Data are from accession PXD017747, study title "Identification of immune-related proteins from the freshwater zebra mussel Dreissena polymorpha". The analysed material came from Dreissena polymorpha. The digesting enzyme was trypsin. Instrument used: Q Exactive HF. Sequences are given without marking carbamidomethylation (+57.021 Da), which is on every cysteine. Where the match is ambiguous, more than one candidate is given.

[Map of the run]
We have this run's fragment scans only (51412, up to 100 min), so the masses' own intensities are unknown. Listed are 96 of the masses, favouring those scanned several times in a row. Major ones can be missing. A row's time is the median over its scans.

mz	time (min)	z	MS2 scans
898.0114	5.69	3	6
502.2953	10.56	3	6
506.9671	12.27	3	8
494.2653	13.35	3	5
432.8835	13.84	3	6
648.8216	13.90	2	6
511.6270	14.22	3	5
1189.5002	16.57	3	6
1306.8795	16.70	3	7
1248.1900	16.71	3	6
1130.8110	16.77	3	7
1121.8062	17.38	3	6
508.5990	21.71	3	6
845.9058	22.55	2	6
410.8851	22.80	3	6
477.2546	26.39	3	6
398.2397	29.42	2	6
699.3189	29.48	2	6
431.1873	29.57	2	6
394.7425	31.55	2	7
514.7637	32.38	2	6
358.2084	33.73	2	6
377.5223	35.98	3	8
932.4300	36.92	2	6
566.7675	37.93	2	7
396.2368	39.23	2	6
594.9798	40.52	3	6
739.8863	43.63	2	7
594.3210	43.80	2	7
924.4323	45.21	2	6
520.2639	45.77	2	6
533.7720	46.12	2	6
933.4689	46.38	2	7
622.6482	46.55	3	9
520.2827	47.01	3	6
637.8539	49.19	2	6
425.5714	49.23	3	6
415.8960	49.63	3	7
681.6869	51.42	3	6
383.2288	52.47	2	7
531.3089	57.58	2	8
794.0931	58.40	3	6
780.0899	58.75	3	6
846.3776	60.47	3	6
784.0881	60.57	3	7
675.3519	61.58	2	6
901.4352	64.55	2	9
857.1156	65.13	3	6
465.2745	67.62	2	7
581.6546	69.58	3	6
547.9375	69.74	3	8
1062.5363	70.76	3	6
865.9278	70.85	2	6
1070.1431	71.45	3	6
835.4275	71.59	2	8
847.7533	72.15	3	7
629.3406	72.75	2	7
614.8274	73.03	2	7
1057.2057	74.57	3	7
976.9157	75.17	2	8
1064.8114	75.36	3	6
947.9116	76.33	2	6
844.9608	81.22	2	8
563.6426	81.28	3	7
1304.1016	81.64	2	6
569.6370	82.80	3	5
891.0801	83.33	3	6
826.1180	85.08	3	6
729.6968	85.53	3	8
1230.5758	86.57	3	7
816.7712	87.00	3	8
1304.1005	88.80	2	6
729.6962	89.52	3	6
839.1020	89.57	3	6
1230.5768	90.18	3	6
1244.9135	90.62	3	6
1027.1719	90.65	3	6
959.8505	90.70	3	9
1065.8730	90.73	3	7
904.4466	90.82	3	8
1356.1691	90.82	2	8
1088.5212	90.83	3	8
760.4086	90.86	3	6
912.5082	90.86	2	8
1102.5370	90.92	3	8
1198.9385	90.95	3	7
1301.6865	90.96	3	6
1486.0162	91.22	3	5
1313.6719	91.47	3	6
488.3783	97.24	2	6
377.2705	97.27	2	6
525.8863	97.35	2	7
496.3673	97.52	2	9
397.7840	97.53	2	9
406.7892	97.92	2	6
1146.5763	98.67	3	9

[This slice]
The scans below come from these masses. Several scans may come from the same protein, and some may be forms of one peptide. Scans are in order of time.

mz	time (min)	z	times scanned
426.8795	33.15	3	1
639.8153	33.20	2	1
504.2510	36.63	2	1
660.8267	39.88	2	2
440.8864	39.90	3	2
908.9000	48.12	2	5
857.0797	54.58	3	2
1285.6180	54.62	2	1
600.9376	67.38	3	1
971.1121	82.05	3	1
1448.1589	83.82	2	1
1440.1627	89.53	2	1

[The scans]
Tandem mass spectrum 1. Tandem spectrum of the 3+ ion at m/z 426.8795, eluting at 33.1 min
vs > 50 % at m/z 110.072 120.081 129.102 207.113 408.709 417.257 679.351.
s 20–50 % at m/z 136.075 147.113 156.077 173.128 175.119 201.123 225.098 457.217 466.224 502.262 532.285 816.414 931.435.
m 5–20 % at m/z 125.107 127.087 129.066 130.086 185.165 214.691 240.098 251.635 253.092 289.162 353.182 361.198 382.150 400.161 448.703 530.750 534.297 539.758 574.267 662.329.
Matched peaks:
679.35 y5
408.71 y6^2
110.07 immonium H
120.08 immonium F
417.26 y3
532.29 y4
173.13 a2
175.12 y1
457.22 y7-H2O^2
225.10 int N[Deamidated]H-CO
466.22 y7^2
816.41 y6
931.44 y7
201.12 b2
574.27 y9-H2O^2
253.09 int N[Deamidated]H
662.33 y5-NH3
400.16 int FN[Deamidated]H
289.16 y2
539.76 y8^2
530.75 y8-H2O^2
Proposed sequence: LSFN[Deamidated]HFDKNR
Est. probability: 99%
Protein: F-actin cross-linking protein (DPMN_090261, A0A9D4KXE1)

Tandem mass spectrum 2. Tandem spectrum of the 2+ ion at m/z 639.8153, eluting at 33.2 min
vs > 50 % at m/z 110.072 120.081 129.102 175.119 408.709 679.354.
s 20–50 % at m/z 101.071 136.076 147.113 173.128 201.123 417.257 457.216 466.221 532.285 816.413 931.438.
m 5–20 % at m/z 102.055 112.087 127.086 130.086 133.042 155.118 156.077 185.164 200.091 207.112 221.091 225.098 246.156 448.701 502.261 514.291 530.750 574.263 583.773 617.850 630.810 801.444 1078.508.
Same neutral mass as scan 1, at another charge and at about the same time. Recurring here: scan 1's y1, y3, y4, y5, y6, y6^2, y7 and y7^2.
Matched peaks:
110.07 immonium H
120.08 immonium F
679.35 y5
408.71 y6^2
175.12 y1
417.26 y3
816.41 y6
173.13 a2
201.12 b2
931.44 y7
532.29 y4
466.22 y7^2
457.22 y7-H2O^2
530.75 y8-H2O^2
574.26 y9-H2O^2
630.81 parent-H2O^2
1078.51 y8
112.09 immonium R-NH3
Proposed sequence: LSFN[Deamidated]HFDKNR
Est. probability: 99%
Protein: F-actin cross-linking protein (DPMN_090261, A0A9D4KXE1)

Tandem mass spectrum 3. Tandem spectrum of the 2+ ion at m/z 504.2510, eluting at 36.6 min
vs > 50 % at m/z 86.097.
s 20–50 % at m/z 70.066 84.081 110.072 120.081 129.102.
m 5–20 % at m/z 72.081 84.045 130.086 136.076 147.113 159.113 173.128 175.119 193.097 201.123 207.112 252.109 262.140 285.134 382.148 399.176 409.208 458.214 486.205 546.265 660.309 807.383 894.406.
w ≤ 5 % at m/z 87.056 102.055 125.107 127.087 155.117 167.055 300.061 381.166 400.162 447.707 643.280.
Relative to scan 2, the neutral mass is about 271.13 Da lighter. The peaks in common include that scan's b2. Shifted by that mass: that scan's y7 to 660.31 (y5 here), y8 to 807.38 (y6 here).
Matched peaks:
86.10 immonium L/I
120.08 immonium F
129.10 y1-H2O
84.08 immonium K-NH3
110.07 immonium H
173.13 a2
147.11 y1
130.09 y1-NH3
399.18 int FNH
894.41 y7
285.13 int HF
409.21 y3
546.27 y4
252.11 int NH
201.12 b2
660.31 y5
807.38 y6
262.14 y2
643.28 y5-NH3
87.06 immonium N
400.16 int HFD
447.71 y7^2
Proposed sequence: LSFNHFDK
Est. probability: 99%
Protein: F-actin cross-linking protein (DPMN_090261, A0A9D4KXE1)

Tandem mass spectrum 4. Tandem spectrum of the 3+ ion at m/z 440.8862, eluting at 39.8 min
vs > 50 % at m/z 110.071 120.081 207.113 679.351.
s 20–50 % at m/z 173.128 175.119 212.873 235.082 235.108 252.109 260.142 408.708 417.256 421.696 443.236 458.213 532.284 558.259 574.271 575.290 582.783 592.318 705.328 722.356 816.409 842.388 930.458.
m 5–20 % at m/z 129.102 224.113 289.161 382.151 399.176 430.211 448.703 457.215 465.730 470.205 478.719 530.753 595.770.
Matched peaks: no ion series assigned
Proposed sequence: no confident match

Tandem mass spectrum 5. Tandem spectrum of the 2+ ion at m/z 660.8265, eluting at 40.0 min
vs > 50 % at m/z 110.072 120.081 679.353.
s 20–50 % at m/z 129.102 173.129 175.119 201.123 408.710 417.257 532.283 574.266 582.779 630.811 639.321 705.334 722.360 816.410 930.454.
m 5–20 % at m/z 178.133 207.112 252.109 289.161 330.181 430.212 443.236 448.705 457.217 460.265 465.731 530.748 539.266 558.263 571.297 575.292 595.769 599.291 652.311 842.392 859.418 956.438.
Matched peaks: no ion series assigned
Proposed sequence: no peptide assigned

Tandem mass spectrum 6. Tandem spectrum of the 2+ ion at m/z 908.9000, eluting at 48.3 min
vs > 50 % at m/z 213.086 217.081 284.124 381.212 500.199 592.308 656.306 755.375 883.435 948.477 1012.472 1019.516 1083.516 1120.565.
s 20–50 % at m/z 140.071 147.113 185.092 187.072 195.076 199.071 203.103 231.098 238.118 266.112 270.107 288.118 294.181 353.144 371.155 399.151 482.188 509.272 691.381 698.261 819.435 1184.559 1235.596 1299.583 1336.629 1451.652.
Matched peaks:
656.31 y5
213.09 b2-H2O
1083.52 y9
1012.47 y8
948.48 y8-CH4SO
592.31 y5-CH4SO
217.08 int DT
1019.52 y9-CH4SO
500.20 b5-H2O
755.38 y6
381.21 y3
1120.57 y10-CH4SO
284.12 b3-H2O
883.44 y7
1184.56 y10
399.15 b4-H2O
1235.60 y11-CH4SO
294.18 y2
288.12 int TAD
1299.58 y11
691.38 y6-CH4SO
819.44 y7-CH4SO
509.27 y4
203.10 a2
187.07 int AD
270.11 int TAD-H2O
1336.63 y12-CH4SO
231.10 b2
199.07 int DT-H2O
147.11 y1
Proposed sequence: ETADTDTAEQVM[Oxidation]QSFK
Est. probability: 99%
Protein: F-actin cross-linking protein (DPMN_090261, A0A9D4KXE1)

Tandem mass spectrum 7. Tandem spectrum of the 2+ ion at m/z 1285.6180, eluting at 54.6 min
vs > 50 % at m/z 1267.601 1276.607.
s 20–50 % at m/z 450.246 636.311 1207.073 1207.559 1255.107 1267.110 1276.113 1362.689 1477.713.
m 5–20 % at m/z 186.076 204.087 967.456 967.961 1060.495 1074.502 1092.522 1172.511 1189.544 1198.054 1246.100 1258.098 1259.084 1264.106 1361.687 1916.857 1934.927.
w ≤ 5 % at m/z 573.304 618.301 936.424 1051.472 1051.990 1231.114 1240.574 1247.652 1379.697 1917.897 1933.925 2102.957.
Matched peaks:
1276.61 parent-NH3^2
1276.11 parent-H2O^2
450.25 y3
1362.69 b12
636.31 y5
1207.56 y10
1477.71 b13
1092.52 y9
1189.54 y10-H2O
1198.05 b21^2
1060.50 b19^2
1074.50 y9-H2O
967.96 b17^2 13C
1934.93 b17 13C
967.46 b17^2
2102.96 b19-NH3
1240.57 y21-H2O^2
618.30 y5-H2O
1247.65 b11
936.42 y8
1933.93 b17
1051.99 b19-NH3^2
Proposed sequence: ACLVSLGYNIRDDRQGDADFQR as its M+1 isotope
Est. probability: 90%
Protein: F-actin cross-linking protein (DPMN_090261, A0A9D4KXE1)

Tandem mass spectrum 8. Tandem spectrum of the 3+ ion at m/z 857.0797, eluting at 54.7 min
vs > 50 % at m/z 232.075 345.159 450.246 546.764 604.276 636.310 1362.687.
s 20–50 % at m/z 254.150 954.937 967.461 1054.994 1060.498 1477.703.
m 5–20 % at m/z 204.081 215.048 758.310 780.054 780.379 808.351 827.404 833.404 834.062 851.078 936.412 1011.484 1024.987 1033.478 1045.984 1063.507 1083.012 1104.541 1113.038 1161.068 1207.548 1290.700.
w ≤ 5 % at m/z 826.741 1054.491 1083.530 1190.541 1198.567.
Matched peaks:
450.25 y3
232.08 b2
604.28 y10^2
636.31 y5
1362.69 b12
345.16 b3
546.76 y9^2
1060.50 b19^2
1054.99 y18-NH3^2
967.46 b17^2
1477.70 b13
954.94 y16-NH3^2
1104.54 y19-NH3^2
1011.48 y17-NH3^2
936.41 y8
1161.07 y20-NH3^2
204.08 a2
851.08 parent-H2O^3
833.40 y21^3
1063.51 y18^2
1113.04 y19^2
1207.55 y10
808.35 y7
780.05 y20^3
1054.49 y18-H2O^2
Proposed sequence: ACLVSLGYNIRDDRQGDADFQR
Est. probability: 90%
Protein: F-actin cross-linking protein (DPMN_090261, A0A9D4KXE1)

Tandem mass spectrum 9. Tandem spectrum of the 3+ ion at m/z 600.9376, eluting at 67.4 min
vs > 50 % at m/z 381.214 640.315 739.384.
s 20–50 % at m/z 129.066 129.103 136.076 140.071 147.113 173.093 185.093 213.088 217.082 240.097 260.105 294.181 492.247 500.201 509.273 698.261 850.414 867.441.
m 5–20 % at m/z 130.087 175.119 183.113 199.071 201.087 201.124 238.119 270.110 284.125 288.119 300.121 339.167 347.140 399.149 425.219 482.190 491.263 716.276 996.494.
Against scan 6, this peptide measures about 15.99 Da lighter. Recurring here: scan 6's y1, y2, y3 and y4. Shifted by that mass: scan 6's y5 to 640.32, y6 to 739.38, y7 to 867.44, y8 to 996.49.
Matched peaks:
640.32 y5
381.21 y3
739.38 y6
129.10 y1-H2O
147.11 y1
509.27 y4
492.25 y4-NH3
213.09 b2-H2O
500.20 b5-H2O
850.41 y7-NH3
217.08 int DT
867.44 y7
173.09 int TA
294.18 y2
260.11 int MQ
716.28 b7-H2O
130.09 y1-NH3
996.49 y8
399.15 b4-H2O
199.07 int DT-H2O
288.12 int TAD
270.11 int TAD-H2O
201.09 int AE
347.14 int MQS
284.13 b3-H2O
491.26 y4-H2O
425.22 y7-H2O^2
Proposed sequence: ETADTDTAEQVMQSFK
Est. probability: 99%
Protein: F-actin cross-linking protein (DPMN_090261, A0A9D4KXE1)

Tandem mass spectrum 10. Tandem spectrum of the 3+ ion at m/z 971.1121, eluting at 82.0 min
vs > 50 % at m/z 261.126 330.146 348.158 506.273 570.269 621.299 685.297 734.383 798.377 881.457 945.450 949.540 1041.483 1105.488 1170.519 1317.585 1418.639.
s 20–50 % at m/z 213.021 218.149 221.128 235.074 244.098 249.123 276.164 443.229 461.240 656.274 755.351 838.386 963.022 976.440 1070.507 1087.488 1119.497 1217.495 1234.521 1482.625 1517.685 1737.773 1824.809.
Matched peaks:
261.13 b2
506.27 y4-CH4SO
1041.48 y8-CH4SO
570.27 y4
348.16 b3
330.15 b3-H2O
1418.64 y11-CH4SO
1170.52 y9-CH4SO
798.38 y6
685.30 y5
945.45 y7
734.38 y6-CH4SO
621.30 y5-CH4SO
1317.59 y22-NH3^2
1105.49 y8
1234.52 y9
221.13 int TF-CO
1482.63 y11
443.23 b4-H2O
656.27 int PNHSGY
235.07 int M[Oxidation]S
249.12 int TF
1217.50 y9-NH3
1824.81 y15-CH4SO
276.16 y2
461.24 b4
Proposed sequence: IM[Oxidation]SIVDPNHSGYVTFECFLDFM[Oxidation]TR
Est. probability: 90%
Protein: F-actin cross-linking protein (DPMN_090261, A0A9D4KXE1)

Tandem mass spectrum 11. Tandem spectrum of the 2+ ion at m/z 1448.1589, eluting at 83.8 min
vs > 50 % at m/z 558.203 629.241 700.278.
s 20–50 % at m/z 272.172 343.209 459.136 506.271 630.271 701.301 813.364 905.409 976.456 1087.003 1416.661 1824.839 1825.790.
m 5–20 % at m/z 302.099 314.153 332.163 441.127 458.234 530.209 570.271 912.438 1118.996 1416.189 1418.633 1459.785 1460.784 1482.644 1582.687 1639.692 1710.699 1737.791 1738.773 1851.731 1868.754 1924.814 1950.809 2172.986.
Matched peaks:
506.27 y4-CH4SO
1418.63 y11-CH4SO
1737.79 y14-CH4SO
570.27 y4
332.16 b3
1119.00 y18^2
2172.99 y18-CH4SO
1482.64 y11
314.15 b3-H2O
Proposed sequence: IMSIVDPNHSGYVTFECFLDFM[Oxidation]TR
Est. probability: 60%
Other possibilities: other (prob. 40%)
Protein: F-actin cross-linking protein (DPMN_090261, A0A9D4KXE1), if the peptide is right

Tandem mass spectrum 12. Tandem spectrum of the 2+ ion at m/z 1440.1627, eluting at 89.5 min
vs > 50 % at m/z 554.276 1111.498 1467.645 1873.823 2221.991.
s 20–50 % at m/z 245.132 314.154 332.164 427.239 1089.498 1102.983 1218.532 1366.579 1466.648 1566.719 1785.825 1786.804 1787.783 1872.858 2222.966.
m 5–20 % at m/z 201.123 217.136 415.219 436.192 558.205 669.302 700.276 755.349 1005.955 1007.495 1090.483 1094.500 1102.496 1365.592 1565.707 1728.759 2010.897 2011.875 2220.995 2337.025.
Matched peaks:
554.28 y4
1467.65 y11 13C
1466.65 y11
332.16 b3
314.15 b3-H2O
1872.86 y15
1566.72 y12 13C
1089.50 y8
1785.83 y14
245.13 b2
427.24 b4-H2O
1218.53 y9
1565.71 y12
669.30 y5
2221.00 y18
1365.59 y10
201.12 int SI
436.19 int PNHS
217.14 a2
1728.76 y13
415.22 int SIVD
1007.50 b9
1102.50 y18-NH3^2
Proposed sequence: IMSIVDPNHSGYVTFECFLDFMTR
Est. probability: 99%
Protein: F-actin cross-linking protein (DPMN_090261, A0A9D4KXE1)

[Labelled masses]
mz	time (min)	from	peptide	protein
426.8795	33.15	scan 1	LSFN[Deamidated]HFDKNR	F-actin cross-linking protein (A0A9D4KXE1)
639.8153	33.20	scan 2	LSFN[Deamidated]HFDKNR	F-actin cross-linking protein (A0A9D4KXE1)
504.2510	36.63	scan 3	LSFNHFDK	F-actin cross-linking protein (A0A9D4KXE1)
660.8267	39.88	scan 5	unknown	-
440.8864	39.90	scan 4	unknown	-
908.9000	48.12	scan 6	ETADTDTAEQVM[Oxidation]QSFK	F-actin cross-linking protein (A0A9D4KXE1)
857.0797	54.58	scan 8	ACLVSLGYNIRDDRQGDADFQR	F-actin cross-linking protein (A0A9D4KXE1)
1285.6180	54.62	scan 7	ACLVSLGYNIRDDRQGDADFQR as its M+1 isotope	F-actin cross-linking protein (A0A9D4KXE1)
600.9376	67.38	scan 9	ETADTDTAEQVMQSFK	F-actin cross-linking protein (A0A9D4KXE1)
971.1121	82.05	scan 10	IM[Oxidation]SIVDPNHSGYVTFECFLDFM[Oxidation]TR	F-actin cross-linking protein (A0A9D4KXE1)
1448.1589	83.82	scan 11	IMSIVDPNHSGYVTFECFLDFM[Oxidation]TR (uncertain)	F-actin cross-linking protein (A0A9D4KXE1), if the peptide is right
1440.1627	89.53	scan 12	IMSIVDPNHSGYVTFECFLDFMTR	F-actin cross-linking protein (A0A9D4KXE1)

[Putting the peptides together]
- Scans 1, 2, 3, 6, 7, 8, 9, 10 and 12: 5 peptides of F-actin cross-linking protein (DPMN_090261, A0A9D4KXE1). These scans cover residues 751-760 and 771-832 of its 927 residues. Scan 11 may belong here too.